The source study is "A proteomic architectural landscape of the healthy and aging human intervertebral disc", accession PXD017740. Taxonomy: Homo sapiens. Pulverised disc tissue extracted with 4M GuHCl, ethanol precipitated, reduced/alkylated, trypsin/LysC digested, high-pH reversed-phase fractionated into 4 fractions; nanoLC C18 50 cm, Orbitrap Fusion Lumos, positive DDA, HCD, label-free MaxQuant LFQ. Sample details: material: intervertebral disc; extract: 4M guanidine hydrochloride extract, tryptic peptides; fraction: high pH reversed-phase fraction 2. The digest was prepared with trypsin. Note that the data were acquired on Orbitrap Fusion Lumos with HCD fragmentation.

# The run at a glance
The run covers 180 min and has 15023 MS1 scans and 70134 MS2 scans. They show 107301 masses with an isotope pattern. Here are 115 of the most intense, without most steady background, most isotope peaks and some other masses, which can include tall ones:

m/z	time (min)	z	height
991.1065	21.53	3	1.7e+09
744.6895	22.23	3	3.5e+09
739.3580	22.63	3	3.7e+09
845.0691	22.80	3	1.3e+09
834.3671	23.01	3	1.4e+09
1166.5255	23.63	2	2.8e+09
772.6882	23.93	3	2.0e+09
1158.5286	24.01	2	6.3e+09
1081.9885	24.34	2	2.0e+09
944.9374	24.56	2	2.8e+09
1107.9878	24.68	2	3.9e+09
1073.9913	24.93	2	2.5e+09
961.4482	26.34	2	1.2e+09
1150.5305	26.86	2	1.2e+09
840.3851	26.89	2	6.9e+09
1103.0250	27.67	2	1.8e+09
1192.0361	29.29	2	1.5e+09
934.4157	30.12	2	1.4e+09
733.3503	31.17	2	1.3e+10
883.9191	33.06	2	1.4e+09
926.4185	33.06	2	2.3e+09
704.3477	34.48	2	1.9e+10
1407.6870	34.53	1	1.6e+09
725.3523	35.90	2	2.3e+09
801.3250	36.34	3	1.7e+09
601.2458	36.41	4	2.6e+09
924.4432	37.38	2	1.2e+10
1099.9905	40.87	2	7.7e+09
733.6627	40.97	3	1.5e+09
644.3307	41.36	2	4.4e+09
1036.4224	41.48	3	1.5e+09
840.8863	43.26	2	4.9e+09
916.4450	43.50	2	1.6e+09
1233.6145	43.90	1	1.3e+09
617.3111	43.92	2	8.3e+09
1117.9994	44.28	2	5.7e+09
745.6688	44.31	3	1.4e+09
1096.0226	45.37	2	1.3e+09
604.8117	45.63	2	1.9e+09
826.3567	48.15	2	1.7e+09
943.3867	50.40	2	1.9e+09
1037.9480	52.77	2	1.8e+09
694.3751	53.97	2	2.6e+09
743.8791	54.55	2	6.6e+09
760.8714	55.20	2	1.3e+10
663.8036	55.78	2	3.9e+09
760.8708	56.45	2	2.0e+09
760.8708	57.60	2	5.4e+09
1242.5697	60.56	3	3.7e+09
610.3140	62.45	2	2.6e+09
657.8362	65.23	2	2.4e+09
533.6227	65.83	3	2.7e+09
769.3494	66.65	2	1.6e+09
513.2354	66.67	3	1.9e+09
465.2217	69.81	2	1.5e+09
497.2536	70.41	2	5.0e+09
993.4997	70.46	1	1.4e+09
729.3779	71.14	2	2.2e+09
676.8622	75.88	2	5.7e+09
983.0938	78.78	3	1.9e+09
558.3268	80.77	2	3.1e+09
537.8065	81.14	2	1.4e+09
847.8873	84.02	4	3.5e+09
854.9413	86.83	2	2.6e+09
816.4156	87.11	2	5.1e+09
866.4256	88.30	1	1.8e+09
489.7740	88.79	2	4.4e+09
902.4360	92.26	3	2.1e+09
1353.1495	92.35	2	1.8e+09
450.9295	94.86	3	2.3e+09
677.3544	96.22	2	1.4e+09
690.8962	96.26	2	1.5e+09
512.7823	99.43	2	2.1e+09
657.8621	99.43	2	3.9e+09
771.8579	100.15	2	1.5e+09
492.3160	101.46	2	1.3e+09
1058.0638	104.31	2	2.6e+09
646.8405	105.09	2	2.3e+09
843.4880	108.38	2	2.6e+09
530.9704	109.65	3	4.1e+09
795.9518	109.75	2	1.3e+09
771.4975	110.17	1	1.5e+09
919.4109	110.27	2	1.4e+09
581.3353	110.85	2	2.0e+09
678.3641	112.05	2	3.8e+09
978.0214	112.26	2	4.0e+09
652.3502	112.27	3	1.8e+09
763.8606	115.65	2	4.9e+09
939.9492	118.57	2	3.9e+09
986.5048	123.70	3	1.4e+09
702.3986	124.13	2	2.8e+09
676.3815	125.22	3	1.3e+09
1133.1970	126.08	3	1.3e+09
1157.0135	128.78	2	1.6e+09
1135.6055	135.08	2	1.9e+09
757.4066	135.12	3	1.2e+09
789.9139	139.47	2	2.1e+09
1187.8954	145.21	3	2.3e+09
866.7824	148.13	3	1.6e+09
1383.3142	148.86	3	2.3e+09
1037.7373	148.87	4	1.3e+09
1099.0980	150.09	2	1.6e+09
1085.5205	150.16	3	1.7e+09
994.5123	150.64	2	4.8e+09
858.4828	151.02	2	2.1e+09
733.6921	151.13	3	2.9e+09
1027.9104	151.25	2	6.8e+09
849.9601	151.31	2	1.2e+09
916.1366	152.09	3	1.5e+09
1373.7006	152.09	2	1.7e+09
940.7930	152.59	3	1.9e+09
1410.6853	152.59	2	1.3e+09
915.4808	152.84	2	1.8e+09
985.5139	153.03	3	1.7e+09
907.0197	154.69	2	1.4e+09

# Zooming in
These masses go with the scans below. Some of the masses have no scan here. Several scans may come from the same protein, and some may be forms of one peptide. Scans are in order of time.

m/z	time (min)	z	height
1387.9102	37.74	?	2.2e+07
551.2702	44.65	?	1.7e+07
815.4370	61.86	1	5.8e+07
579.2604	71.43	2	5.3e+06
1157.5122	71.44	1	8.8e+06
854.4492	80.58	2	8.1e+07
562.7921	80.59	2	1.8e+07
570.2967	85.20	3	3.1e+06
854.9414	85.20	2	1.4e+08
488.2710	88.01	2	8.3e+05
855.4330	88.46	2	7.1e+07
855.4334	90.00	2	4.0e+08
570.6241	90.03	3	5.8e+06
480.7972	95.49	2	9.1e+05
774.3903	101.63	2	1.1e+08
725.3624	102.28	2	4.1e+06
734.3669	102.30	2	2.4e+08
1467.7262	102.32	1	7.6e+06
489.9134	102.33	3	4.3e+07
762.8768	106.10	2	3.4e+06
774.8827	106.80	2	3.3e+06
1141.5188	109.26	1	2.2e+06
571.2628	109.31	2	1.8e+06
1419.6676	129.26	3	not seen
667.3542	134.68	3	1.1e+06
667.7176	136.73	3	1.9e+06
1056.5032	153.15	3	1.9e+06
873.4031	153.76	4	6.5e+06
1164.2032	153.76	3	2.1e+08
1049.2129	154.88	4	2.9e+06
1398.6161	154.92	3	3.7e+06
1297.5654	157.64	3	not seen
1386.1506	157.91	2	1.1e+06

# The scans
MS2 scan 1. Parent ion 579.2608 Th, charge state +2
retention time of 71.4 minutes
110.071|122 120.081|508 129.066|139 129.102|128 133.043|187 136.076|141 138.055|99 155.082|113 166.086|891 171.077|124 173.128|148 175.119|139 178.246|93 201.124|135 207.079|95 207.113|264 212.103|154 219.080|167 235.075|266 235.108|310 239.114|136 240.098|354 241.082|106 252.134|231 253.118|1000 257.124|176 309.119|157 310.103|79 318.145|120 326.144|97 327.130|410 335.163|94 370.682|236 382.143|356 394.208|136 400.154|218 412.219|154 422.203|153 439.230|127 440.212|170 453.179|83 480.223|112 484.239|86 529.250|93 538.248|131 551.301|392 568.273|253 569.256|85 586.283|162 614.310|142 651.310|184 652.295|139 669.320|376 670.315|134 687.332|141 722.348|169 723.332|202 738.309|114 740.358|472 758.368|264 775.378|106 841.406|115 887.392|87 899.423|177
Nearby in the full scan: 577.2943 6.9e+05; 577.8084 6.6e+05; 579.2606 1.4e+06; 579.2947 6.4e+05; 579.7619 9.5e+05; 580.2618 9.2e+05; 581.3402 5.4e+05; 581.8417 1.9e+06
Peak annotations:
  166.086 y1
  253.118 y2
  400.154 y3
  257.124 b2
  586.283 b5
  687.332 b6
  758.368 b7
  235.108 y2-H2O
  382.143 y3-H2O
  453.179 y4-H2O
  239.114 b2-H2O
  240.098 b2-NH3
  326.144 b3-H2O
  327.130 b3-NH3
  439.230 b4-H2O
  440.212 b4-NH3
  568.273 b5-H2O
  569.256 b5-NH3
  669.320 b6-H2O
  740.358 b7-H2O
  841.406 b8-CH4SO
  887.392 b8-H2O
  173.128 int. SL-CO
  201.124 int. SL
  207.079 int. M[Oxidation]S-CO
  219.080 int. AM[Oxidation]
  235.075 int. M[Oxidation]S
  120.081 imm F
Call: QQSLETAM[Oxidation]SF
Estimated confidence: 99%
Also possible: -
Source protein: Collagen alpha-3(VI) chain (COL6A3, P12111)

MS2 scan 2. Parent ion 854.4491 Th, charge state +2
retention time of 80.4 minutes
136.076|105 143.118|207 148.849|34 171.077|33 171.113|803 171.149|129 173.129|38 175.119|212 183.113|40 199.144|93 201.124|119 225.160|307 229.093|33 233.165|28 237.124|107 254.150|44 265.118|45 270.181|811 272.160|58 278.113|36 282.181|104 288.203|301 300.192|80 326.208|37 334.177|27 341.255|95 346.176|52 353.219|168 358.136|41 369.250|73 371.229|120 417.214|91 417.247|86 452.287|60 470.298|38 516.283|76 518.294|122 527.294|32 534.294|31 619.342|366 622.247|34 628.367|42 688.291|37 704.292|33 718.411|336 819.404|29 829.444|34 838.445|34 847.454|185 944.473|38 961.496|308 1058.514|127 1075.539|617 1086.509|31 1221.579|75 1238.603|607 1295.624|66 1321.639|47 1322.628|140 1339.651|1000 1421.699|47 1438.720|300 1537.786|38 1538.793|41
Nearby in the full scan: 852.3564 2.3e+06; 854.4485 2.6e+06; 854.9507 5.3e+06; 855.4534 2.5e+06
Peak annotations:
  175.119 y1
  288.203 y2
  417.247 y3
  518.294 y4
  619.342 y5
  718.411 y6
  847.454 y7
  961.496 y8
  1075.539 y9
  1238.603 y10
  1339.651 y11
  1438.720 y12
  1537.786 y13
  171.113 b2
  270.181 b3
  369.250 b4
  470.298 b5
  829.444 y7-H2O
  944.473 y8-NH3
  1058.514 y9-NH3
  1221.579 y10-NH3
  1321.639 y11-H2O
  1322.628 y11-NH3
  1421.699 y12-NH3
  452.287 b5-H2O
  143.118 a2
  341.255 a4
  171.149 int. VV-CO
  173.129 int. VT-CO
  183.113 int. VT-H2O
  199.144 int. VV
  201.124 int. VT
  229.093 int. NN
  237.124 int. TY-CO
  265.118 int. TY
  278.113 int. YN
  282.181 int. VVT-H2O
  300.192 int. VVT
  358.136 int. NNE
  371.229 int. AVVT
  136.076 imm Y
  1538.793 y13 M+1
Call: VAVVTYNNEVTTEIR
Estimated confidence: 99%
Also possible: -
Source protein: Collagen alpha-3(VI) chain (COL6A3, P12111)

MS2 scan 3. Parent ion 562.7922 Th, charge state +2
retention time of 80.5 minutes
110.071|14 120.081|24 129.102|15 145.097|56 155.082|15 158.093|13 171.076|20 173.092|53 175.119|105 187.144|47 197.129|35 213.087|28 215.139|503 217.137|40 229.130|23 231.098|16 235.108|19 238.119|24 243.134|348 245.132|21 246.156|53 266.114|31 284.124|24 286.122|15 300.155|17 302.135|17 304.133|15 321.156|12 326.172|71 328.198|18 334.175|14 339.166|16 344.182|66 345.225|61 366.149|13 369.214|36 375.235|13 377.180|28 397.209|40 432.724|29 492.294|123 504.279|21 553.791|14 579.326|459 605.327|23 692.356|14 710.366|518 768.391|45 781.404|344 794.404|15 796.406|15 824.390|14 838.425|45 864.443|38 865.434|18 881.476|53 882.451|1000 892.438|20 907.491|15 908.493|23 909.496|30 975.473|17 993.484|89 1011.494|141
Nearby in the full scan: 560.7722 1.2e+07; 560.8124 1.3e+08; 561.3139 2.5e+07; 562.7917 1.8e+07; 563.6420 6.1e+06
Peak annotations:
  175.119 y1
  246.156 y2
  345.225 y3
  492.294 y4
  579.326 y5
  710.366 y6
  781.404 y7
  882.451 y8
  1011.494 y9
  243.134 b2
  344.182 b3
  158.093 y1-NH3
  229.130 y2-NH3
  328.198 y3-NH3
  692.356 y6-H2O
  864.443 y8-H2O
  432.724 y8-H2O++
  993.484 y9-H2O
  326.172 b3-H2O
  397.209 b4-H2O
  215.139 a2
  553.791 parent-H2O++
  145.097 int. TA-CO
  155.082 int. TA-H2O
  173.092 int. TA
  213.087 int. ET-H2O
  231.098 int. ET
  235.108 int. SF
  284.124 int. ETA-H2O
  286.122 int. TAM-H2O
  302.135 int. ETA
  304.133 int. TAM
  334.175 int. SFV
  366.149 int. MSF
  120.081 imm F
Call: LETAMSFVAR
Estimated confidence: 99%
Also possible: -
Source protein: Collagen alpha-3(VI) chain (COL6A3, P12111)

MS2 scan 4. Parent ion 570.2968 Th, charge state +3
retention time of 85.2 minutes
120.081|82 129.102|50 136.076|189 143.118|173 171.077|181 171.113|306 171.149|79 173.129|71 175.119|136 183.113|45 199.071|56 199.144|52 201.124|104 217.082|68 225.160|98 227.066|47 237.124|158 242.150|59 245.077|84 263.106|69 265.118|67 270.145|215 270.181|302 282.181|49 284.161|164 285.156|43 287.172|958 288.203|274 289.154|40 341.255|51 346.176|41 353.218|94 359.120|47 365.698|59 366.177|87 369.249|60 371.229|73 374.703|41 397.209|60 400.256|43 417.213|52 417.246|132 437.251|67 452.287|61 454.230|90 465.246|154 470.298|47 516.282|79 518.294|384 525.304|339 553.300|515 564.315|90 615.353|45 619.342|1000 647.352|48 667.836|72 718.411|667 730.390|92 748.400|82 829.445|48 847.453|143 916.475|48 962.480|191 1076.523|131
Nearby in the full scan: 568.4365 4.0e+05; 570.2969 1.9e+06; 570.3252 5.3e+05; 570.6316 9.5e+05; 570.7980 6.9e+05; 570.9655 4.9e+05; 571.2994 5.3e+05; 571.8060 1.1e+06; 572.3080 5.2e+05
Against scan 2, the neutral mass is about 0.98 Da heavier. Shared peaks include that scan's b5, y1, y2, y3, y4, y5, y6 and y7. Moved by the same mass: scan 2's y8 to 962.480, y9 to 1076.523.
Peak annotations:
  175.119 y1
  288.203 y2
  417.246 y3
  518.294 y4
  619.342 y5
  718.411 y6
  847.453 y7
  962.480 y8
  1076.523 y9
  171.113 b2
  270.181 b3
  369.249 b4
  470.298 b5
  829.445 y7-H2O
  452.287 b5-H2O
  615.353 b6-H2O
  143.118 a2
  341.255 a4
  171.149 int. VV-CO
  173.129 int. VT-CO
  183.113 int. VT-H2O
  199.144 int. VV
  201.124 int. VT
  217.082 int. N[Deamidated]E-CO
  227.066 int. N[Deamidated]E-H2O
  237.124 int. TY-CO
  245.077 int. N[Deamidated]E
  265.118 int. TY
  359.120 int. NN[Deamidated]E
  371.229 int. AVVT
  136.076 imm Y
Call: VAVVTYNN[Deamidated]EVTTEIR
Estimated confidence: 95%
Also possible: VAVVTYN[Deamidated]NEVTTEIR (confidence 5%)
Positional isomers that this scan does not fully resolve.
Source protein: Collagen alpha-3(VI) chain (COL6A3, P12111)

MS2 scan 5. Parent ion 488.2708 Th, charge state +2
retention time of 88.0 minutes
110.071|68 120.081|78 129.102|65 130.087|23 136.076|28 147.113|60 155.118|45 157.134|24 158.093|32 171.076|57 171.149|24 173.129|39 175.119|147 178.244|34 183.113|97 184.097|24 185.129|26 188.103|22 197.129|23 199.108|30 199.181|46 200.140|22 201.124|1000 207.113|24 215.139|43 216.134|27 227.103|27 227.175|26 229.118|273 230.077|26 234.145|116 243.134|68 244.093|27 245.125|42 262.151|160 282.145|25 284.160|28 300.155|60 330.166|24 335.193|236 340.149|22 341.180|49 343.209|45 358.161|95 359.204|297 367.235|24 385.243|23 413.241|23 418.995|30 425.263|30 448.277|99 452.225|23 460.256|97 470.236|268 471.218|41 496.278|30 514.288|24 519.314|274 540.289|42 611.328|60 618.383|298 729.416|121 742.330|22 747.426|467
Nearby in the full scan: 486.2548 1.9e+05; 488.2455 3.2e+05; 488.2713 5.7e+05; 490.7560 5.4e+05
Peak annotations:
  147.113 y1
  234.145 y2
  335.193 y3
  448.277 y4
  519.314 y5
  618.383 y6
  747.426 y7
  229.118 b2
  358.161 b3
  129.102 y1-H2O
  130.087 y1-NH3
  216.134 y2-H2O
  729.416 y7-H2O
  340.149 b3-H2O
  201.124 a2
  330.166 a3
  157.134 int. AL-CO
  185.129 int. AL
  197.129 int. LT-H2O
  215.139 int. LT
  243.134 int. LQ[Deamidated]
  300.155 int. Q[Deamidated]VA
  385.243 int. VALT
  413.241 int. LQ[Deamidated]VA
Call: N[Deamidated]LQ[Deamidated]VALTSK
Estimated confidence: 98%
Also possible: -
Source protein: Collagen alpha-3(VI) chain (COL6A3, P12111)

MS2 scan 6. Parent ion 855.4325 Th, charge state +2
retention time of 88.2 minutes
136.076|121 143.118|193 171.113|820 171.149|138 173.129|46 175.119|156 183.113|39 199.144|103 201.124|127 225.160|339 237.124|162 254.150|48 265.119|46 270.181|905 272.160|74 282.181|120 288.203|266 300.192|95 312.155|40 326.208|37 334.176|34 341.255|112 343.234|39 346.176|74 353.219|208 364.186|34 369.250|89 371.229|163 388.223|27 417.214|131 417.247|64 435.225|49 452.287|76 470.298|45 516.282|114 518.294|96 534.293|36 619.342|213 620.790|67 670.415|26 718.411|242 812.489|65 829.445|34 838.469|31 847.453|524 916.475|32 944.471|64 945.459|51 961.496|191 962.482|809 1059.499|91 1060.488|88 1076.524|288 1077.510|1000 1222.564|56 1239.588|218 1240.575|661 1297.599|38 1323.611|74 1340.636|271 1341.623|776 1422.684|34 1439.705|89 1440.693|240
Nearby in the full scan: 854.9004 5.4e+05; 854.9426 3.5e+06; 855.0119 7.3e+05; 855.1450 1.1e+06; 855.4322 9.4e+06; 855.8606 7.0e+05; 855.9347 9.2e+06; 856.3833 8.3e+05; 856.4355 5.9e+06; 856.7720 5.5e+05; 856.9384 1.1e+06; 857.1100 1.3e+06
Relative to scan 4, the neutral mass is about 0.98 Da heavier. The peaks in common include that scan's y1, y2, y3, y4, y5, y6, y7 and y8. Shifted by that mass: scan 4's y9 to 1077.510.
Peak annotations:
  175.119 y1
  288.203 y2
  417.247 y3
  518.294 y4
  619.342 y5
  718.411 y6
  847.453 y7
  962.482 y8
  1077.510 y9
  1240.575 y10
  620.790 y10++
  1341.623 y11
  1440.693 y12
  171.113 b2
  270.181 b3
  369.250 b4
  470.298 b5
  829.445 y7-H2O
  944.471 y8-H2O
  945.459 y8-NH3
  1059.499 y9-H2O
  1060.488 y9-NH3
  1222.564 y10-H2O
  1323.611 y11-H2O
  452.287 b5-H2O
  143.118 a2
  341.255 a4
  171.149 int. VV-CO
  173.129 int. VT-CO
  183.113 int. VT-H2O
  199.144 int. VV
  201.124 int. VT
  237.124 int. TY-CO
  265.119 int. TY
  282.181 int. VVT-H2O
  300.192 int. VVT
  346.176 int. VTY-H2O
  364.186 int. VTY
  371.229 int. AVVT
  136.076 imm Y
Call: VAVVTYN[Deamidated]N[Deamidated]EVTTEIR
Estimated confidence: 99%
Also possible: -
Source protein: Collagen alpha-3(VI) chain (COL6A3, P12111)

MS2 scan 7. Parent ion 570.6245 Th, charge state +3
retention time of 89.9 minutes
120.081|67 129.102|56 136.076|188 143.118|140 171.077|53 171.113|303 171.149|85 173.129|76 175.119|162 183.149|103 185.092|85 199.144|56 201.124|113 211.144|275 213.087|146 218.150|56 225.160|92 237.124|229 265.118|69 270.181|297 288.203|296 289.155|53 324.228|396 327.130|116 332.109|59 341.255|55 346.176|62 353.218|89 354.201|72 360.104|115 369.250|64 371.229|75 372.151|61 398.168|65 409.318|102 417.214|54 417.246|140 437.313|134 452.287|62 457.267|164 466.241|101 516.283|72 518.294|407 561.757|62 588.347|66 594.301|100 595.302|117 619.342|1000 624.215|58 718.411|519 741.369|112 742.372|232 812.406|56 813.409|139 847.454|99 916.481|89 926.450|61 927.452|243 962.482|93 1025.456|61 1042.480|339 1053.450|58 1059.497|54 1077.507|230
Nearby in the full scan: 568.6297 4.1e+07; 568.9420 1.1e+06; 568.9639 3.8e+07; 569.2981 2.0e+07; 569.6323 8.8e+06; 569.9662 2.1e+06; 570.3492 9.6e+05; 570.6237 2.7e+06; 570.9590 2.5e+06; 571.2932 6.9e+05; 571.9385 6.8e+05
The same neutral mass as scan 6, at another charge, but 2 min later. Shared peaks include scan 6's y2, y3, y4, y5, y6, y7, y8 and y9.
Peak annotations:
  175.119 y1
  288.203 y2
  417.246 y3
  518.294 y4
  619.342 y5
  718.411 y6
  847.454 y7
  962.482 y8
  1077.507 y9
  171.113 b2
  270.181 b3
  369.250 b4
  1059.497 y9-H2O
  452.287 b5-H2O
  143.118 a2
  341.255 a4
  171.149 int. VV-CO
  173.129 int. VT-CO
  199.144 int. VV
  201.124 int. VT
  237.124 int. TY-CO
  265.118 int. TY
  360.104 int. N[Deamidated]N[Deamidated]E
  371.229 int. AVVT
  136.076 imm Y
Call: VAVVTYN[Deamidated]N[Deamidated]EVTTEIR
Estimated confidence: 99%
Also possible: -
Source protein: Collagen alpha-3(VI) chain (COL6A3, P12111)

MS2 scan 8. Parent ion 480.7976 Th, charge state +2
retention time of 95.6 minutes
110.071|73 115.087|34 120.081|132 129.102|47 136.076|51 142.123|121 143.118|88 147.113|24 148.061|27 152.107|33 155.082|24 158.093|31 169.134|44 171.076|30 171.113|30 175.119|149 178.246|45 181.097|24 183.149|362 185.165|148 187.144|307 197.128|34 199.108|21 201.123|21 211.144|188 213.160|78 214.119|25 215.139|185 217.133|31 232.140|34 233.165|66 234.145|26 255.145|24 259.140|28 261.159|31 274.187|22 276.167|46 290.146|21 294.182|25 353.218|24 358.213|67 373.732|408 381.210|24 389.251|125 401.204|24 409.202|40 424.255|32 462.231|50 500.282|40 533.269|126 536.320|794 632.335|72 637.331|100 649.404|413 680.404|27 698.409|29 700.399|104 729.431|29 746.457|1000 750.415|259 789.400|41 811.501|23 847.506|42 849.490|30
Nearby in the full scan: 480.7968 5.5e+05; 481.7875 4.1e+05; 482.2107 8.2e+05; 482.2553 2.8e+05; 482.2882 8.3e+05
Peak annotations:
  175.119 y1
  276.167 y2
  389.251 y3
  536.320 y4
  649.404 y5
  746.457 y6
  373.732 y6++
  847.506 y7
  424.255 y7++
  215.139 b2
  158.093 y1-NH3
  259.140 y2-NH3
  729.431 y6-NH3
  197.128 b2-H2O
  294.182 b3-H2O
  187.144 a2
  171.113 int. TP-CO
  181.097 int. TP-H2O
  183.149 int. PL-CO
  199.108 int. TP
  211.144 int. PL
  233.165 int. LF-CO
  261.159 int. LF
  358.213 int. PLF
  120.081 imm F
Call: ITPLFLTR
Estimated confidence: 99%
Also possible: -
Source protein: Collagen alpha-3(VI) chain (COL6A3, P12111)

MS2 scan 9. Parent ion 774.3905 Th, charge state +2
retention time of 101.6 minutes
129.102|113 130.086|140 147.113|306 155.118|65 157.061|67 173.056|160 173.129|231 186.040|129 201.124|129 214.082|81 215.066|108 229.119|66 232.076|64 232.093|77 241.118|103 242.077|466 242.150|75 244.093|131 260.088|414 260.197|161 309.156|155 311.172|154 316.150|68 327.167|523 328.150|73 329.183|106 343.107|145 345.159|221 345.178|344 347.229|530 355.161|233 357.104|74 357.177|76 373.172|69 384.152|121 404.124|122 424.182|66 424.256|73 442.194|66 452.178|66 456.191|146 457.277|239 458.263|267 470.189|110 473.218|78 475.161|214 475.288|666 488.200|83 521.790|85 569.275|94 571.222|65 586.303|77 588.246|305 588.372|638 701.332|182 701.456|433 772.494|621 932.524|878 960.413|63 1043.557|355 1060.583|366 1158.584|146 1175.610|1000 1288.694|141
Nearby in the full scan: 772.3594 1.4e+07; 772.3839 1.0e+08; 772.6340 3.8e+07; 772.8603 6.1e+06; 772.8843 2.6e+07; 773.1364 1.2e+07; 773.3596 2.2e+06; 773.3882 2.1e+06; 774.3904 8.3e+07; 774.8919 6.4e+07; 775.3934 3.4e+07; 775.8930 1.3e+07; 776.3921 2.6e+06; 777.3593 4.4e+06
Peak annotations:
  147.113 y1
  260.197 y2
  347.229 y3
  475.288 y4
  588.372 y5
  701.456 y6
  772.494 y7
  932.524 y8
  1060.583 y9
  1175.610 y10
  1288.694 y11
  173.056 b2
  260.088 b3
  373.172 b4
  488.200 b5
  960.413 b9
  129.102 y1-H2O
  130.086 y1-NH3
  457.277 y4-H2O
  458.263 y4-NH3
  1043.557 y9-NH3
  521.790 y9-H2O++
  1158.584 y10-NH3
  242.077 b3-H2O
  355.161 b4-H2O
  470.189 b5-H2O
  232.093 a3
  345.178 a4
  173.129 int. SI-CO
  201.124 int. SI
  229.119 int. ID
  232.076 int. C[Carbamidomethyl]A
  242.150 int. IQ
  244.093 int. DQ
  311.172 int. IQS-H2O
  316.150 int. DSI
  329.183 int. IQS
  345.159 int. C[Carbamidomethyl]AL
  357.177 int. IDQ
  404.124 int. DQC[Carbamidomethyl]
  473.218 int. QC[Carbamidomethyl]AL
  475.161 int. DQC[Carbamidomethyl]A
Call: GDSIDQC[Carbamidomethyl]ALIQSIK
Estimated confidence: 99%
Also possible: -
Source protein: Collagen alpha-3(VI) chain (COL6A3, P12111)

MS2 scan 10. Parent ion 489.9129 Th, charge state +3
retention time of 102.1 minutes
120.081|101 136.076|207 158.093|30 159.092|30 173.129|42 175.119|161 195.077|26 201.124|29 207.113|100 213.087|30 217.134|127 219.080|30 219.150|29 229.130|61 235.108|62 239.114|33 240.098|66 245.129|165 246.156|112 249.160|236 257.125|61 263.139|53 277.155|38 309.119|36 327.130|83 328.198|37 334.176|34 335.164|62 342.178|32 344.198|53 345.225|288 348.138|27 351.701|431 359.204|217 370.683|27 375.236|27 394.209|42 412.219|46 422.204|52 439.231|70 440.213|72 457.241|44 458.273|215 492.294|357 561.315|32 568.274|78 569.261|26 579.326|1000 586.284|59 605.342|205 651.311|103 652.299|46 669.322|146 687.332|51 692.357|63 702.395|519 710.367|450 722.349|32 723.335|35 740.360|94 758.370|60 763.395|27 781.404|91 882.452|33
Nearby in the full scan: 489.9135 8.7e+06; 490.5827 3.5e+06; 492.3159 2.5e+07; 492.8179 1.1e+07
Relative to scan 3, this peptide measures about 343.15 Da heavier. Shared peaks include that scan's y1, y2, y3, y4, y5, y6, y7 and y8. Moved by the same mass: scan 3's b2 to 586.284 (b5 here), b3 to 687.332 (b6 here).
Peak annotations:
  175.119 y1
  246.156 y2
  345.225 y3
  492.294 y4
  579.326 y5
  710.367 y6
  781.404 y7
  882.452 y8
  257.125 b2
  457.241 b4
  586.284 b5
  687.332 b6
  758.370 b7
  158.093 y1-NH3
  328.198 y3-NH3
  561.315 y5-H2O
  692.357 y6-H2O
  763.395 y7-H2O
  239.114 b2-H2O
  240.098 b2-NH3
  327.130 b3-NH3
  439.231 b4-H2O
  440.213 b4-NH3
  568.274 b5-H2O
  569.261 b5-NH3
  669.322 b6-H2O
  740.360 b7-H2O
  229.130 a2
  173.129 int. SL-CO
  201.124 int. SL
  207.113 int. SF-CO
  219.080 int. MS
  235.108 int. SF
  334.176 int. SFV
  120.081 imm F
Call: QQSLETAMSFVAR
Estimated confidence: 99%
Also possible: -
Source protein: Collagen alpha-3(VI) chain (COL6A3, P12111)

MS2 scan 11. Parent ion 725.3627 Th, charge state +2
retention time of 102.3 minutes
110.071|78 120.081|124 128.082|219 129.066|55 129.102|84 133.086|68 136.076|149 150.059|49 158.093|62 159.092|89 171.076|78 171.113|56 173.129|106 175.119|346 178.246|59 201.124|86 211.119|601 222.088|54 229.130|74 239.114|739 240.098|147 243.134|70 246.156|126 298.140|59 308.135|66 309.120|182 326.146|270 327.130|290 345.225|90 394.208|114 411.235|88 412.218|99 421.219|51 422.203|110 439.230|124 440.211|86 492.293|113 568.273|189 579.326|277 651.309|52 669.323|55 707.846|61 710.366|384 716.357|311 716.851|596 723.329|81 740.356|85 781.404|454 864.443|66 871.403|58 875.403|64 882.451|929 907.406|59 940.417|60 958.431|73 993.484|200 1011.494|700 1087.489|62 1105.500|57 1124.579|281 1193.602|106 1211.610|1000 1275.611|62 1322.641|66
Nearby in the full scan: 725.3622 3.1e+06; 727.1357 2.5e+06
Peak annotations:
  175.119 y1
  246.156 y2
  345.225 y3
  492.293 y4
  579.326 y5
  710.366 y6
  781.404 y7
  882.451 y8
  1011.494 y9
  1124.579 y10
  1193.602 y11
  326.146 b3
  439.230 b4
  568.273 b5
  669.323 b6
  740.356 b7
  871.403 b8
  958.431 b9
  1105.500 b10
  1275.611 b12
  158.093 y1-NH3
  864.443 y8-H2O
  993.484 y9-H2O
  239.114 b2-H2O
  240.098 b2-NH3
  308.135 b3-H2O
  309.120 b3-NH3
  421.219 b4-H2O
  422.203 b4-NH3
  651.309 b6-H2O
  723.329 b7-NH3
  940.417 b9-H2O
  1087.489 b10-H2O
  229.130 a2
  411.235 a4
  716.357 parent-H2O++
  716.851 parent-NH3++
  171.113 int. VA
  243.134 int. LE
  120.081 imm F
Call: QQS[Dehydrated]LETAMSFVAR
Estimated confidence: 40%
Also possible: -
Source protein: Collagen alpha-3(VI) chain (COL6A3, P12111), if the peptide is right

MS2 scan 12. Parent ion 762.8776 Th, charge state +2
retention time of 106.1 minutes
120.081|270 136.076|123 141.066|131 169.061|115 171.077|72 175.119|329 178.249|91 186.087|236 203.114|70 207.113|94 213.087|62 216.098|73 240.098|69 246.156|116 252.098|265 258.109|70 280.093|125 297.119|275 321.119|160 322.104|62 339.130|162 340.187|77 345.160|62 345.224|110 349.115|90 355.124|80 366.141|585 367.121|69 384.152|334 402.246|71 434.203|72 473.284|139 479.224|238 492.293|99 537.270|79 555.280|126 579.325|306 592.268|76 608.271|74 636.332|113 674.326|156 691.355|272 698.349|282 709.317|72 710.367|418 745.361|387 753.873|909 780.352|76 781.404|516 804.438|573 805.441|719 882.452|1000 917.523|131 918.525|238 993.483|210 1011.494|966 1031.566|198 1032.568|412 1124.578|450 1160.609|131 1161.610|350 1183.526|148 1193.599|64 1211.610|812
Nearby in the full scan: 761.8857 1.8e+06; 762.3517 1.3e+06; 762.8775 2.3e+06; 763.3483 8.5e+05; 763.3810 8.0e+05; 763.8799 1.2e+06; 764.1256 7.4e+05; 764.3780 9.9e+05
Against scan 10, the neutral mass is about 57.02 Da heavier. Shared peaks include scan 10's y1, y2, y3, y4, y5, y6, y7 and y8.
Peak annotations:
  175.119 y1
  246.156 y2
  345.224 y3
  492.293 y4
  579.325 y5
  710.367 y6
  781.404 y7
  882.452 y8
  1011.494 y9
  1124.578 y10
  1211.610 y11
  186.087 b1
  993.483 y9-H2O
  1193.599 y11-H2O
  297.119 b2-NH3
  384.152 b3-NH3
  753.873 parent-H2O++
  216.098 int. QS
  120.081 imm F
Call: [Carbamidomethyl]-QQSLETAMSFVAR
Estimated confidence: 70%
Also possible: -
Source protein: Collagen alpha-3(VI) chain (COL6A3, P12111), if the peptide is right

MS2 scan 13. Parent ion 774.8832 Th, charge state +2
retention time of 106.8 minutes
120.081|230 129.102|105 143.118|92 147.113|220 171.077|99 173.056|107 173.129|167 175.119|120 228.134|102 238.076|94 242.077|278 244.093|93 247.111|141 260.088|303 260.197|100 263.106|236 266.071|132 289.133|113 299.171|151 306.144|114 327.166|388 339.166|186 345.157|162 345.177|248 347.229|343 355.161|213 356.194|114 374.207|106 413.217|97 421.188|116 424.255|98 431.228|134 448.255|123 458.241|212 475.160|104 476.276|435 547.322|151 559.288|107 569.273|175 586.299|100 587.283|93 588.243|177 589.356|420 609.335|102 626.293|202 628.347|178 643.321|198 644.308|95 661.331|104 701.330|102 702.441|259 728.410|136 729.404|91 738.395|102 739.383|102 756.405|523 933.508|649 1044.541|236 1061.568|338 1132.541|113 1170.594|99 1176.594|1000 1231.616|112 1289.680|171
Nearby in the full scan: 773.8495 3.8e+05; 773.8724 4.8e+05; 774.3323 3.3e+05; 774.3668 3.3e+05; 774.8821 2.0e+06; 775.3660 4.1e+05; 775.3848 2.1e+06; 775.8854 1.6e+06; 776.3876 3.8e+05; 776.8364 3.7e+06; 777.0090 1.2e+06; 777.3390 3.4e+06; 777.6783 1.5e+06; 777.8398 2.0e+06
Relative to scan 9, this peptide measures about 0.99 Da heavier. Recurring here: that scan's b2, b3, y1, y2 and y3. Moved by the same mass: that scan's y4 to 476.276, y5 to 589.356, y6 to 702.441, y8 to 933.508, y9 to 1061.568.
Peak annotations:
  147.113 y1
  260.197 y2
  347.229 y3
  476.276 y4
  589.356 y5
  702.441 y6
  933.508 y8
  1061.568 y9
  1176.594 y10
  1289.680 y11
  173.056 b2
  260.088 b3
  129.102 y1-H2O
  1044.541 y9-NH3
  242.077 b3-H2O
  355.161 b4-H2O
  244.093 int. DQ
  345.157 int. C[Carbamidomethyl]AL
  458.241 int. C[Carbamidomethyl]ALI
  475.160 int. DQC[Carbamidomethyl]A
Call: GDSIDQC[Carbamidomethyl]ALIQ[Deamidated]SIK
Estimated confidence: 99%
Also possible: -
Source protein: Collagen alpha-3(VI) chain (COL6A3, P12111)

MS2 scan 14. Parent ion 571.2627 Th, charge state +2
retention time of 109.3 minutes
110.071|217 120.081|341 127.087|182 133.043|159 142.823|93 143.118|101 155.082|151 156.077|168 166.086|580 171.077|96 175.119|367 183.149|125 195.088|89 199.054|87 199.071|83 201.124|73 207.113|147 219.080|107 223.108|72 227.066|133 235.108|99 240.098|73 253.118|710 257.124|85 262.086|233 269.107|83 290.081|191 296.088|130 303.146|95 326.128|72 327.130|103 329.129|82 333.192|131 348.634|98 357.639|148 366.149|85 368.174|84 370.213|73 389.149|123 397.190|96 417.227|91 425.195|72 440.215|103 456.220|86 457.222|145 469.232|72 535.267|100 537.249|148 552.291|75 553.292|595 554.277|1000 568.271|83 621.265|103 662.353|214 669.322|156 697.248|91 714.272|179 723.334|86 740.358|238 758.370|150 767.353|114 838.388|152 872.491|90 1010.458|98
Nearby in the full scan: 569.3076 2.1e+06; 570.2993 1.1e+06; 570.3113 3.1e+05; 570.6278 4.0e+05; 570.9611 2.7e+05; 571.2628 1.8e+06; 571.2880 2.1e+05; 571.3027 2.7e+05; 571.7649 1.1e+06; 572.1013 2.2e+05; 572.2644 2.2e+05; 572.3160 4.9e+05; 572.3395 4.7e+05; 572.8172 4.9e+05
Compared with scan 1, this peptide measures about 16.00 Da lighter. Recurring here: scan 1's b2, b7, y1 and y2.
Peak annotations:
  166.086 y1
  253.118 y2
  257.124 b2
  758.370 b7
  235.108 y2-H2O
  366.149 y3-H2O
  240.098 b2-NH3
  327.130 b3-NH3
  440.215 b4-NH3
  568.271 b5-H2O
  669.322 b6-H2O
  740.358 b7-H2O
  120.081 imm F
Call: QQSLETAMSF
Estimated confidence: 90%
Also possible: -
Source protein: Collagen alpha-3(VI) chain (COL6A3, P12111)

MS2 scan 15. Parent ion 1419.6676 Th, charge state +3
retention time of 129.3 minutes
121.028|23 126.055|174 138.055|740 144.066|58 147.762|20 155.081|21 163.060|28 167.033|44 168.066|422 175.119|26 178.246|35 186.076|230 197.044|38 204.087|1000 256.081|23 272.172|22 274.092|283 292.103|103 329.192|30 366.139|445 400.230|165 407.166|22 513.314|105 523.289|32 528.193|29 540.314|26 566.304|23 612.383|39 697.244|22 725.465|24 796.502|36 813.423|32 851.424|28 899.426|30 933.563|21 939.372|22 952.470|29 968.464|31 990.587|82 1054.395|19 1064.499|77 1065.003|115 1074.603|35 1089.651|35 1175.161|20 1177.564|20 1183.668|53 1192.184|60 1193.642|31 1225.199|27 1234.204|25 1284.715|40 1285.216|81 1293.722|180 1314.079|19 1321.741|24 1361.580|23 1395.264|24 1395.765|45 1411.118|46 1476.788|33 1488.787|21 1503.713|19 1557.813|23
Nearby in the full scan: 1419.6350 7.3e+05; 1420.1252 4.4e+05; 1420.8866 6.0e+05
Peak annotations:
  175.119 y1
  400.230 y4
  513.314 y5
  612.383 y6
  725.465 y7
  796.502 y8
  933.563 y9
  990.587 y10
  1089.651 y11
  540.314 b5
  523.289 b5-NH3
  138.055 oxonium HexNAc fragment
  144.066 oxonium HexNAc fragment
  168.066 oxonium HexNAc-2H2O
  186.076 oxonium HexNAc-H2O
  204.087 oxonium HexNAc
  274.092 oxonium NeuAc-H2O
  292.103 oxonium NeuAc
  366.139 oxonium HexHexNAc
  528.193 oxonium Hex2HexNAc
  1192.184 Y0++
  1293.722 Y1++
  1395.264 Y2++
  1395.765 Y2++ M+1
Call: QLINALQIN[Glycan:HexNAc3Hex6NeuAc1]NTAVGHALVLPAGR with an M+1 precursor
Estimated confidence: 90%
Also possible: -
Source protein: Collagen alpha-3(VI) chain (COL6A3, P12111)

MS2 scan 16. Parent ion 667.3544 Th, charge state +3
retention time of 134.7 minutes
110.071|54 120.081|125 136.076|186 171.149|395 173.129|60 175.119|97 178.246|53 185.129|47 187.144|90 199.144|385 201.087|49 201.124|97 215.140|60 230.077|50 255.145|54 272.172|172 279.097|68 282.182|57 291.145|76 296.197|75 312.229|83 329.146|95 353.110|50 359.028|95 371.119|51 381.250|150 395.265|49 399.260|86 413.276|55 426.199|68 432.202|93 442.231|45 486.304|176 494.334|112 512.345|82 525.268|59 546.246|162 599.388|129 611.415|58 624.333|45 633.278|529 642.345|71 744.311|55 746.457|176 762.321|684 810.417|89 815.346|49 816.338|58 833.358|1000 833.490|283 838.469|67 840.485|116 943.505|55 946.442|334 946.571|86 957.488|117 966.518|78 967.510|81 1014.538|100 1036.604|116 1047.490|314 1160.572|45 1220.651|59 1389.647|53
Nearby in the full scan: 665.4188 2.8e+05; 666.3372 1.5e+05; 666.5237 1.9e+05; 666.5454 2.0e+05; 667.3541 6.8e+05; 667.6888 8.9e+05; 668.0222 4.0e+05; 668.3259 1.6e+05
Peak annotations:
  175.119 y1
  272.172 y2
  432.202 y3
  546.246 y4
  633.278 y5
  762.321 y6
  833.358 y7
  946.442 y8
  1047.490 y9
  1160.572 y10
  1389.647 y12
  199.144 b2
  312.229 b3
  399.260 b4
  512.345 b5
  611.415 b6
  840.485 b8
  255.145 y2-NH3
  744.311 y6-H2O
  815.346 y7-H2O
  816.338 y7-NH3
  381.250 b4-H2O
  494.334 b5-H2O
  1036.604 b10-H2O
  171.149 a2
  173.129 int. LS-CO
  185.129 int. IA
  187.144 int. LT-CO
  201.087 int. AE
  201.124 int. LS
  215.140 int. LT
  230.077 int. ND
  329.146 int. VND
  413.276 int. VLSI
  442.231 int. IVND
Call: VVLSIVNDLTIAESNC[Carbamidomethyl]PR
Estimated confidence: 99%
Also possible: -
Source protein: Collagen alpha-3(VI) chain (COL6A3, P12111)

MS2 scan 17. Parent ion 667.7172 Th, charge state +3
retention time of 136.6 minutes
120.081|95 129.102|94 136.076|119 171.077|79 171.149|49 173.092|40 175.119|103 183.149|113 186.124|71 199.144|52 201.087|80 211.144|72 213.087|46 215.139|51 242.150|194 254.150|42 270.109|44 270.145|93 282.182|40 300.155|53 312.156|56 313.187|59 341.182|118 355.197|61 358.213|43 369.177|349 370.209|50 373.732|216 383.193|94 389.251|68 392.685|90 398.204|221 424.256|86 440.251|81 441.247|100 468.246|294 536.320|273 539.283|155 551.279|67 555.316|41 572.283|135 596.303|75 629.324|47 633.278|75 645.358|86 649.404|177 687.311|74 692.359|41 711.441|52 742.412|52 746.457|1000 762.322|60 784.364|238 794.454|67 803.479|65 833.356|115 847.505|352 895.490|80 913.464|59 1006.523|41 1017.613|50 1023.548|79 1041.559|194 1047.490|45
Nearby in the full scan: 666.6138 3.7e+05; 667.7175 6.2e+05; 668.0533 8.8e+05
Compared with scan 8, the neutral mass is about 1040.55 Da heavier. Recurring here: that scan's y1, y3, y4, y5, y6, y6++, y7 and y7++.
Peak annotations:
  175.119 y1
  389.251 y3
  536.320 y4
  649.404 y5
  746.457 y6
  373.732 y6++
  847.505 y7
  424.256 y7++
  1017.613 y9
  201.087 b2
  300.155 b3
  711.441 b6
  1041.559 b10
  186.124 y3-H2O++
  895.490 b8-H2O
  1023.548 b10-H2O
  173.092 a2
  183.149 int. PL-CO
  211.144 int. PL
  215.139 int. IT
  242.150 int. AGI
  358.213 int. PLF
  120.081 imm F
Call: EAVLK[Carbamidomethyl]LSDAGITPLFLTR
Estimated confidence: 65%
Also possible: -
Source protein: Collagen alpha-3(VI) chain (COL6A3, P12111), if the peptide is right

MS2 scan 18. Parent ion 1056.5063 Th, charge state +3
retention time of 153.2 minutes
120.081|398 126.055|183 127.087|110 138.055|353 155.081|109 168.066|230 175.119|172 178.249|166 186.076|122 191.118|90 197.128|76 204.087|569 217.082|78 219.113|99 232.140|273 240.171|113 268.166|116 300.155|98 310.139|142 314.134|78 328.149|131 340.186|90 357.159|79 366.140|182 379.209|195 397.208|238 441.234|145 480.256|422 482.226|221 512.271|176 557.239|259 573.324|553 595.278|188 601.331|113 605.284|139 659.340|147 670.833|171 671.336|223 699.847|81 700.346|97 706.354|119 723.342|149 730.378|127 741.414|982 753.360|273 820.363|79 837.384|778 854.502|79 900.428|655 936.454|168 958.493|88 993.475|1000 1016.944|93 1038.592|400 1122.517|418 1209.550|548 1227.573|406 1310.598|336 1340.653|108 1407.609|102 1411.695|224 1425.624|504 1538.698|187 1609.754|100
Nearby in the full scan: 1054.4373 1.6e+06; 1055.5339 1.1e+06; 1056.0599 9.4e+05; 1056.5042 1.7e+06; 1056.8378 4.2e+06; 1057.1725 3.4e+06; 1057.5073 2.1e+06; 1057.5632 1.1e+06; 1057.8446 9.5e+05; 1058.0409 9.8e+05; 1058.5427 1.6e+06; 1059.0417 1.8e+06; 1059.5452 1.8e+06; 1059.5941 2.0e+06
Peak annotations:
  175.119 y1
  232.140 y2
  379.209 y3
  480.256 y4
  595.278 y5
  723.342 y6
  837.384 y7
  936.454 y8
  993.475 y9
  1122.517 y10
  1209.550 y11
  605.284 y11++
  1310.598 y12
  1425.624 y13
  1538.698 y14
  1609.754 y15
  155.081 b2
  268.166 b3
  397.208 b4
  557.239 b5
  753.360 b7
  900.428 b8
  1227.573 b11
  1340.653 b12
  1411.695 b13
  820.363 y7-NH3
  1407.609 y13-H2O
  127.087 a2
  240.171 a3
  191.118 int. AF-CO
  197.128 int. PV
  217.082 int. DT
  219.113 int. AF
  300.155 int. ALD
  310.139 int. PTE-H2O
  328.149 int. PTE
  340.186 int. PLE
  357.159 int. C[Carbamidomethyl]PV
  441.234 int. PTEL
  512.271 int. PTELA
  659.340 int. PTELAF
  671.336 int. PVFPTE
  120.081 imm F
Call: GPLEC[Carbamidomethyl]PVFPTELAFALDTSEGVNQDTFGR
Estimated confidence: 99%
Also possible: -
Source protein: Collagen alpha-3(VI) chain (COL6A3, P12111)

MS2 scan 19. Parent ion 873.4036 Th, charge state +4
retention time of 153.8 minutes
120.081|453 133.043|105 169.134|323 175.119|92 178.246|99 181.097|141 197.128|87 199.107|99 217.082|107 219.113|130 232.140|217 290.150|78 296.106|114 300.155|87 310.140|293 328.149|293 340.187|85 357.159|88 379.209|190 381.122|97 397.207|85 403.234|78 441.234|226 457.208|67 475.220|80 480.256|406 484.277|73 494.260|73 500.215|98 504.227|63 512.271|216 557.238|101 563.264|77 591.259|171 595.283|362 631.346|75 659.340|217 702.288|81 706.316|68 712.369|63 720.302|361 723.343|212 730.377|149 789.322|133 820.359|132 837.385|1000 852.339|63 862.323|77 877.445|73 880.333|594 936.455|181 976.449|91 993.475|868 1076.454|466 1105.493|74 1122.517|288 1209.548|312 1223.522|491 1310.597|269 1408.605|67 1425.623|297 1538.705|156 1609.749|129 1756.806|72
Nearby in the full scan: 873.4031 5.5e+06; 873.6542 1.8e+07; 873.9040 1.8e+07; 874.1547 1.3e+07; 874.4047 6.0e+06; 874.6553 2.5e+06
Against scan 18, the neutral mass is about 323.09 Da heavier. Recurring here: scan 18's y8, y9, y10, y11, y12, y13, y14 and y15. Moved by the same mass: scan 18's b3 to 591.259 (b5 here), b4 to 720.302 (b6 here), b5 to 880.333 (b7 here), b7 to 1076.454 (b9 here), b8 to 1223.522 (b10 here).
Peak annotations:
  175.119 y1
  232.140 y2
  379.209 y3
  480.256 y4
  595.283 y5
  723.343 y6
  837.385 y7
  936.455 y8
  993.475 y9
  1122.517 y10
  1209.548 y11
  1310.597 y12
  1425.623 y13
  1538.705 y14
  1609.749 y15
  1756.806 y16
  381.122 b3
  591.259 b5
  720.302 b6
  880.333 b7
  1076.454 b9
  1223.522 b10
  706.316 y6-NH3
  820.359 y7-NH3
  976.449 y9-NH3
  1105.493 y10-NH3
  1408.605 y13-NH3
  702.288 b6-H2O
  862.323 b7-H2O
  133.043 a1
  296.106 a2
  563.264 a5
  852.339 a7
  169.134 int. PV-CO
  181.097 int. PT-H2O
  197.128 int. PV
  199.107 int. PT
  217.082 int. DT
  219.113 int. AF
  290.150 int. AFA
  300.155 int. ALD
  310.140 int. PTE-H2O
  328.149 int. PTE
  340.187 int. PLE
  357.159 int. C[Carbamidomethyl]PV
  397.207 int. GPLE
  403.234 int. LAFA
  441.234 int. PTEL
  475.220 int. FPTE
  500.215 int. PLEC[Carbamidomethyl]
  504.227 int. C[Carbamidomethyl]PVF
  512.271 int. PTELA
  659.340 int. PTELAF
  120.081 imm F
Call: C[Carbamidomethyl]YGPLEC[Carbamidomethyl]PVFPTELAFALDTSEGVNQDTFGR
Estimated confidence: 99%
Also possible: -
Source protein: Collagen alpha-3(VI) chain (COL6A3, P12111)

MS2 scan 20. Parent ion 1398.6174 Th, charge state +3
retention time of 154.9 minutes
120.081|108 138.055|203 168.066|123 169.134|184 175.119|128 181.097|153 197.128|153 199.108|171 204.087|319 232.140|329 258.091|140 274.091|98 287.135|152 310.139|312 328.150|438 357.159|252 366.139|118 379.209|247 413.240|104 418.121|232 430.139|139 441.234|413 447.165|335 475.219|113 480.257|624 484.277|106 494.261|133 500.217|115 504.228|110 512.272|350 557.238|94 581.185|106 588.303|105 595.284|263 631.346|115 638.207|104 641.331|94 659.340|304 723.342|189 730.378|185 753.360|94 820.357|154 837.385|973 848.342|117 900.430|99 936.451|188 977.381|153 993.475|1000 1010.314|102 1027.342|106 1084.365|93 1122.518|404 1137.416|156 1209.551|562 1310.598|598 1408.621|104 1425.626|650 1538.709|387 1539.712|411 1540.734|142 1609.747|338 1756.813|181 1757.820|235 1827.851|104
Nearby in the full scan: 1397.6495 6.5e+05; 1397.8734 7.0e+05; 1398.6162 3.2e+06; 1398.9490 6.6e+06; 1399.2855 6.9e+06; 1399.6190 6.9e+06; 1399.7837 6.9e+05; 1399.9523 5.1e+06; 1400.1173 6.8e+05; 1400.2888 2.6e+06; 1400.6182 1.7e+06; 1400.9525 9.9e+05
Against scan 19, the neutral mass is about 703.25 Da heavier. Shared peaks include that scan's y9, y10, y11, y12, y13, y14, y15 and y16. Moved by the same mass: that scan's b3 to 1084.365 (b8 here).
Peak annotations:
  175.119 y1
  232.140 y2
  379.209 y3
  480.257 y4
  595.284 y5
  723.342 y6
  837.385 y7
  936.451 y8
  993.475 y9
  1122.518 y10
  1209.551 y11
  1310.598 y12
  1425.626 y13
  1538.709 y14
  1609.747 y15
  1756.813 y16
  1827.851 y17
  287.135 b2
  447.165 b3
  1027.342 b7
  1084.365 b8
  820.357 y7-NH3
  430.139 b3-NH3
  1010.314 b7-NH3
  169.134 int. PV-CO
  181.097 int. PT-H2O
  197.128 int. PV
  199.108 int. PT
  258.091 int. C[Carbamidomethyl]P
  310.139 int. PTE-H2O
  328.150 int. PTE
  357.159 int. C[Carbamidomethyl]PV
  418.121 int. C[Carbamidomethyl]PC[Carbamidomethyl]
  441.234 int. PTEL
  475.219 int. FPTE
  500.217 int. PLEC[Carbamidomethyl]
  504.228 int. C[Carbamidomethyl]PVF
  512.272 int. PTELA
  581.185 int. PC[Carbamidomethyl]C[Carbamidomethyl]Y
  638.207 int. PC[Carbamidomethyl]C[Carbamidomethyl]YG
  659.340 int. PTELAF
  120.081 imm F
  1539.712 y14 M+1
  1757.820 y16 M+1
Call: DK[Carbamyl]C[Carbamidomethyl]PC[Carbamidomethyl]C[Carbamidomethyl]YGPLEC[Carbamidomethyl]PVFPTELAFALDTSEGVNQDTFGR
Estimated confidence: 90%
Also possible: -
Source protein: Collagen alpha-3(VI) chain (COL6A3, P12111)

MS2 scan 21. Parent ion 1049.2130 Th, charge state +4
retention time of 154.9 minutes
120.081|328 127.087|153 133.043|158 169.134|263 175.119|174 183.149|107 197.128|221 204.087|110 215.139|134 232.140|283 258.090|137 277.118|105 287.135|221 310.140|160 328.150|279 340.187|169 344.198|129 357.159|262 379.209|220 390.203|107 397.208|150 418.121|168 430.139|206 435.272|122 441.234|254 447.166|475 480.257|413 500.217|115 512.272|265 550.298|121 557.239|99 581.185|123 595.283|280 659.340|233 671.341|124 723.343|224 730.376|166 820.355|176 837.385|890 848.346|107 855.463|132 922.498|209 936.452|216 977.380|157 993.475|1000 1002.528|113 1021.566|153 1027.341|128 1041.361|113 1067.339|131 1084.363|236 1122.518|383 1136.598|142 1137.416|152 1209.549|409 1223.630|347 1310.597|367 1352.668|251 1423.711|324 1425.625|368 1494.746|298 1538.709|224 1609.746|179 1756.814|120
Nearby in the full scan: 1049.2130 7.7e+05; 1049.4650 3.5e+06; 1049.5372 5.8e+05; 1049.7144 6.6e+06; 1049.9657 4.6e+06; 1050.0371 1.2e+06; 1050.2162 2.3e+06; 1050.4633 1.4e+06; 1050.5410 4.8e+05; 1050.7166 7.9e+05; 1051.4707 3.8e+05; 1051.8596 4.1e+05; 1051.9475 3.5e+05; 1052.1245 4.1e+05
Same neutral mass as scan 20, at another charge and at about the same time. Shared peaks include that scan's y9, y10, y11, y12, y13, y14, y15 and y16.
Peak annotations:
  175.119 y1
  232.140 y2
  379.209 y3
  480.257 y4
  595.283 y5
  723.343 y6
  837.385 y7
  936.452 y8
  993.475 y9
  1122.518 y10
  1209.549 y11
  1310.597 y12
  1425.625 y13
  1538.709 y14
  1609.746 y15
  1756.814 y16
  287.135 b2
  447.166 b3
  1027.341 b7
  1084.363 b8
  820.355 y7-NH3
  430.139 b3-NH3
  1067.339 b8-NH3
  169.134 int. PV-CO
  197.128 int. PV
  258.090 int. C[Carbamidomethyl]P
  310.140 int. PTE-H2O
  328.150 int. PTE
  340.187 int. PLE
  344.198 int. PVF
  357.159 int. C[Carbamidomethyl]PV
  397.208 int. GPLE
  418.121 int. C[Carbamidomethyl]PC[Carbamidomethyl]
  441.234 int. PTEL
  500.217 int. PLEC[Carbamidomethyl]
  512.272 int. PTELA
  581.185 int. PC[Carbamidomethyl]C[Carbamidomethyl]Y
  659.340 int. PTELAF
  671.341 int. PVFPTE
  120.081 imm F
  133.043 imm C(cam)
Call: DK[Carbamyl]C[Carbamidomethyl]PC[Carbamidomethyl]C[Carbamidomethyl]YGPLEC[Carbamidomethyl]PVFPTELAFALDTSEGVNQDTFGR
Estimated confidence: 85%
Also possible: -
Source protein: Collagen alpha-3(VI) chain (COL6A3, P12111)

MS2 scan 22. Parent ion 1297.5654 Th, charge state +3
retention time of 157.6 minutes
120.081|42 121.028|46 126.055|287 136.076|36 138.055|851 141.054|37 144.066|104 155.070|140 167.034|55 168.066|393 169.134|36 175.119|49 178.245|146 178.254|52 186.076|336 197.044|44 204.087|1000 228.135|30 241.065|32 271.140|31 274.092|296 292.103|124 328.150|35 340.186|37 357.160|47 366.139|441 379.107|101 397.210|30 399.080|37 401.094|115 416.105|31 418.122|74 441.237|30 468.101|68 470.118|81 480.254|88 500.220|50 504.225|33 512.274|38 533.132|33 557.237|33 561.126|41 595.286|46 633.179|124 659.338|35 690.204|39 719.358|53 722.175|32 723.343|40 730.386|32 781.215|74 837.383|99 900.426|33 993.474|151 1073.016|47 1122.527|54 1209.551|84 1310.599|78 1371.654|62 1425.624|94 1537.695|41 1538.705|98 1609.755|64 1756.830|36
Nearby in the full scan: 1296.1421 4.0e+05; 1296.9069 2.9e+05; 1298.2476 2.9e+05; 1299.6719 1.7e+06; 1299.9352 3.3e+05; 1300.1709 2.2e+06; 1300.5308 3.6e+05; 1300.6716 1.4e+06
Against scan 19, this peptide measures about 400.09 Da heavier. Shared peaks include scan 19's y9, y10, y11, y12, y13, y14, y15 and y16. Moved by the same mass: that scan's b3 to 781.215 (b6 here).
Peak annotations:
  175.119 y1
  480.254 y4
  595.286 y5
  723.343 y6
  837.383 y7
  993.474 y9
  1122.527 y10
  1209.551 y11
  1310.599 y12
  1425.624 y13
  1538.705 y14
  1609.755 y15
  1756.830 y16
  241.065 b2
  401.094 b3
  561.126 b4
  781.215 b6
  533.132 a4
  120.081 imm F
  136.076 imm Y
Call: C[Pyro-carbamidomethyl]PC[Carbamidomethyl]C[Carbamidomethyl]YGPLEC[Carbamidomethyl]PVFPTELAFALDTSEGVNQDTFGR
Estimated confidence: 75%
Also possible: -
Source protein: Collagen alpha-3(VI) chain (COL6A3, P12111), if the peptide is right

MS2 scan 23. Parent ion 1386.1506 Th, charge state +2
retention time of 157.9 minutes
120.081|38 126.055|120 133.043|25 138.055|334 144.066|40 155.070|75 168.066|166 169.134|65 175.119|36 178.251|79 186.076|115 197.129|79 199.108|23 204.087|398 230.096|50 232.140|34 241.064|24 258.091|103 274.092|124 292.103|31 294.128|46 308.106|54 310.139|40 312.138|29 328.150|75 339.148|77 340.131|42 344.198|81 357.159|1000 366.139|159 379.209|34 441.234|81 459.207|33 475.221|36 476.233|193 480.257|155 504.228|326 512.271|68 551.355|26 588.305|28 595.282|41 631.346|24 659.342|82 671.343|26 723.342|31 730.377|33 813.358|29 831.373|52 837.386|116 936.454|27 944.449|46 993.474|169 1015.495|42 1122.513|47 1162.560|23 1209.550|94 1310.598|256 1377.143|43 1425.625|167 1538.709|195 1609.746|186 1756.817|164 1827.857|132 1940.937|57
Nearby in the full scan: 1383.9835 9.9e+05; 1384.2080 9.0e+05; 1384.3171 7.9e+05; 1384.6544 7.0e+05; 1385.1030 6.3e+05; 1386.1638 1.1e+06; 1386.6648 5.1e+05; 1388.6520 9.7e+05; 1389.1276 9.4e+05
Compared with scan 18, this peptide measures about 396.21 Da lighter. The peaks in common include scan 18's y8, y9, y10, y11, y12, y13, y14 and y15. Moved by the same mass: scan 18's b7 to 357.159 (b3 here), b8 to 504.228 (b4 here), b11 to 831.373 (b7 here), b12 to 944.449 (b8 here), b13 to 1015.495 (b9 here).
Peak annotations:
  175.119 y1
  232.140 y2
  379.209 y3
  480.257 y4
  595.282 y5
  723.342 y6
  837.386 y7
  936.454 y8
  993.474 y9
  1122.513 y10
  1209.550 y11
  1310.598 y12
  1425.625 y13
  1538.709 y14
  1609.746 y15
  1756.817 y16
  1827.857 y17
  1940.937 y18
  258.091 b2
  357.159 b3
  504.228 b4
  831.373 b7
  944.449 b8
  1015.495 b9
  1162.560 b10
  339.148 b3-H2O
  813.358 b7-H2O
  133.043 a1
  230.096 a2
  476.233 a4
  1377.143 parent-H2O++
  169.134 int. PV-CO
  197.129 int. PV
  199.108 int. PT
  310.139 int. PTE-H2O
  328.150 int. PTE
  344.198 int. PVF
  441.234 int. PTEL
  475.221 int. FPTE
  512.271 int. PTELA
  659.342 int. PTELAF
  671.343 int. PVFPTE
  120.081 imm F
Call: C[Carbamidomethyl]PVFPTELAFALDTSEGVNQDTFGR
Estimated confidence: 99%
Also possible: -
Source protein: Collagen alpha-3(VI) chain (COL6A3, P12111)

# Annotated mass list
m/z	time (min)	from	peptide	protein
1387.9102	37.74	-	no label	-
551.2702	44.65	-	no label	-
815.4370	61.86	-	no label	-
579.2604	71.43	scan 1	QQSLETAM[Oxidation]SF	COL6A3
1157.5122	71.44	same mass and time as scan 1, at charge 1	QQSLETAM[Oxidation]SF	COL6A3
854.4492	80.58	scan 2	VAVVTYNNEVTTEIR	COL6A3
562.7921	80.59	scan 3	LETAMSFVAR	COL6A3
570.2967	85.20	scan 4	VAVVTYNN[Deamidated]EVTTEIR (site uncertain)	COL6A3
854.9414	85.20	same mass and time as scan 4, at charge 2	VAVVTYNN[Deamidated]EVTTEIR (site uncertain)	COL6A3
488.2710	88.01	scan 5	N[Deamidated]LQ[Deamidated]VALTSK	COL6A3
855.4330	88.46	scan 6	VAVVTYN[Deamidated]N[Deamidated]EVTTEIR	COL6A3
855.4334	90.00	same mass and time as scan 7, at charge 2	VAVVTYN[Deamidated]N[Deamidated]EVTTEIR	COL6A3
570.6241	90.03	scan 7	VAVVTYN[Deamidated]N[Deamidated]EVTTEIR	COL6A3
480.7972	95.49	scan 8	ITPLFLTR	COL6A3
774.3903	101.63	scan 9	GDSIDQC[Carbamidomethyl]ALIQSIK	COL6A3
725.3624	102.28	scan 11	QQS[Dehydrated]LETAMSFVAR (only a guess)	COL6A3, if the peptide is right
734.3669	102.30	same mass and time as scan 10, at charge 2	QQSLETAMSFVAR	COL6A3
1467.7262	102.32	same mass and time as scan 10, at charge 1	QQSLETAMSFVAR	COL6A3
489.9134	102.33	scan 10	QQSLETAMSFVAR	COL6A3
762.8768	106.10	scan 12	[Carbamidomethyl]-QQSLETAMSFVAR (uncertain)	COL6A3, if the peptide is right
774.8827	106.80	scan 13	GDSIDQC[Carbamidomethyl]ALIQ[Deamidated]SIK	COL6A3
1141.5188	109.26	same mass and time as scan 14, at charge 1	QQSLETAMSF	COL6A3
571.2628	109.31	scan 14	QQSLETAMSF	COL6A3
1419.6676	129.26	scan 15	QLINALQIN[Glycan:HexNAc3Hex6NeuAc1]NTAVGHALVLPAGR with an M+1 precursor	COL6A3
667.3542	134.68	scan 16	VVLSIVNDLTIAESNC[Carbamidomethyl]PR	COL6A3
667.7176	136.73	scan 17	EAVLK[Carbamidomethyl]LSDAGITPLFLTR (uncertain)	COL6A3, if the peptide is right
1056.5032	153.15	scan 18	GPLEC[Carbamidomethyl]PVFPTELAFALDTSEGVNQDTFGR	COL6A3
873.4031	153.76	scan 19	C[Carbamidomethyl]YGPLEC[Carbamidomethyl]PVFPTELAFALDTSEGVNQDTFGR	COL6A3
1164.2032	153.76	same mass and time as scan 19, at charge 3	C[Carbamidomethyl]YGPLEC[Carbamidomethyl]PVFPTELAFALDTSEGVNQDTFGR	COL6A3
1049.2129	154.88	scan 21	DK[Carbamyl]C[Carbamidomethyl]PC[Carbamidomethyl]C[Carbamidomethyl]YGPLEC[Carbamidomethyl]PVFPTELAFALDTSEGVNQDTFGR	COL6A3
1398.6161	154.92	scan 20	DK[Carbamyl]C[Carbamidomethyl]PC[Carbamidomethyl]C[Carbamidomethyl]YGPLEC[Carbamidomethyl]PVFPTELAFALDTSEGVNQDTFGR	COL6A3
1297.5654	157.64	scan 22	C[Pyro-carbamidomethyl]PC[Carbamidomethyl]C[Carbamidomethyl]YGPLEC[Carbamidomethyl]PVFPTELAFALDTSEGVNQDTFGR (uncertain)	COL6A3, if the peptide is right
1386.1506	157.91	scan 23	C[Carbamidomethyl]PVFPTELAFALDTSEGVNQDTFGR	COL6A3

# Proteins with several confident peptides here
- Scans 1, 2, 3, 4, 5, 6, 7, 8, 9, 10, 13, 14, 15, 16, 18, 19, 20, 21 and 23: 13 peptides of Collagen alpha-3(VI) chain (COL6A3, P12111). These scans cover residues 2371-2420, 2424-2441, 2445-2459, 2475-2496, 2538-2545 and 2550-2572 of its 3177 residues. Scans 11, 12, 17 and 22 may belong here too.